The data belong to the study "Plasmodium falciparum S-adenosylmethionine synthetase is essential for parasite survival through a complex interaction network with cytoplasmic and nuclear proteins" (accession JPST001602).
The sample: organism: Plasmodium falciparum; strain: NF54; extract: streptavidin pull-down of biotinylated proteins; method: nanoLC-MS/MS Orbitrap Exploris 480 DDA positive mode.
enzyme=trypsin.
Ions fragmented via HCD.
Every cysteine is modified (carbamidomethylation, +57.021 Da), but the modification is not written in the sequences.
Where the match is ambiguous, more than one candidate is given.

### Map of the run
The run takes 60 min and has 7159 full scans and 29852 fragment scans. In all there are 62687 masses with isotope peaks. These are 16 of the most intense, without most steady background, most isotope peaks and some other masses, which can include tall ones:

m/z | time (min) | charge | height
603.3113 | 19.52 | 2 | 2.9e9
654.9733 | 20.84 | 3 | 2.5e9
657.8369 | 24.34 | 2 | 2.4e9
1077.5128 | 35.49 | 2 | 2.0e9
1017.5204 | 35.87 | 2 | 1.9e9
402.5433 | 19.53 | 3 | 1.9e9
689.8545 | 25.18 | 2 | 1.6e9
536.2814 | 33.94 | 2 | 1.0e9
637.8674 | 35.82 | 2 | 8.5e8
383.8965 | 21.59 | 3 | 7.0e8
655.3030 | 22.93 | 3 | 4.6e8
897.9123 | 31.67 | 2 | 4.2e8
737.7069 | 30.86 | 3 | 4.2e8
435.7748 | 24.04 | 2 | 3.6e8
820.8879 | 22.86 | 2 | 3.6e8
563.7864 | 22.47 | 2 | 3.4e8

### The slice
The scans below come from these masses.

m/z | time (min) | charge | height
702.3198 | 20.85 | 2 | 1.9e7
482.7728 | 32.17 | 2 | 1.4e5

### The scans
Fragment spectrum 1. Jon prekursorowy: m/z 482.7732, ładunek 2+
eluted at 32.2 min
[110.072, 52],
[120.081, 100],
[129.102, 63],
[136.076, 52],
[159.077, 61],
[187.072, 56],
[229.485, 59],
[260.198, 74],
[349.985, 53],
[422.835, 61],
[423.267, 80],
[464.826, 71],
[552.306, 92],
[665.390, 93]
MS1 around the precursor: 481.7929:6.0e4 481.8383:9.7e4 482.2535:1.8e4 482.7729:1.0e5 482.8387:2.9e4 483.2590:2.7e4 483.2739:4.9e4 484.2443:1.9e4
Matches:
1) ADLIEYLK - confident
Assignments: y1-H2O at 129.10, imm Y at 136.08, a2 at 159.08, b2 at 187.07, y2 at 260.20, y3 at 423.27, y4 at 552.31, y5 at 665.39

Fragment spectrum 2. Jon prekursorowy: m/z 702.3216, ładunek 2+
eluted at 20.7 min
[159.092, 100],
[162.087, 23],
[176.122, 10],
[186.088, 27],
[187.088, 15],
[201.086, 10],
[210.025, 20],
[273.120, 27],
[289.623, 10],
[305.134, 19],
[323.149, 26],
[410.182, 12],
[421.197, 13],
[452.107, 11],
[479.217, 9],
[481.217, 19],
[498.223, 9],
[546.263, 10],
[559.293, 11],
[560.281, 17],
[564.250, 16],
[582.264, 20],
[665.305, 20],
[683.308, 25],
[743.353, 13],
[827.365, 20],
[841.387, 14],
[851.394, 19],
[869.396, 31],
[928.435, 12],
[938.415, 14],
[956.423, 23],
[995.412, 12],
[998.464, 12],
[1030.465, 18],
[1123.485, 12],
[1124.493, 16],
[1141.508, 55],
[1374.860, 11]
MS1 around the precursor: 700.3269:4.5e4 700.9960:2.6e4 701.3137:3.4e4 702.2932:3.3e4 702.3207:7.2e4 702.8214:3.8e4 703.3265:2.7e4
Matches: unknown

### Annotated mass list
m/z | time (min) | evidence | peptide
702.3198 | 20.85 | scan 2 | not assigned
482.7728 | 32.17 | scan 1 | ADLIEYLK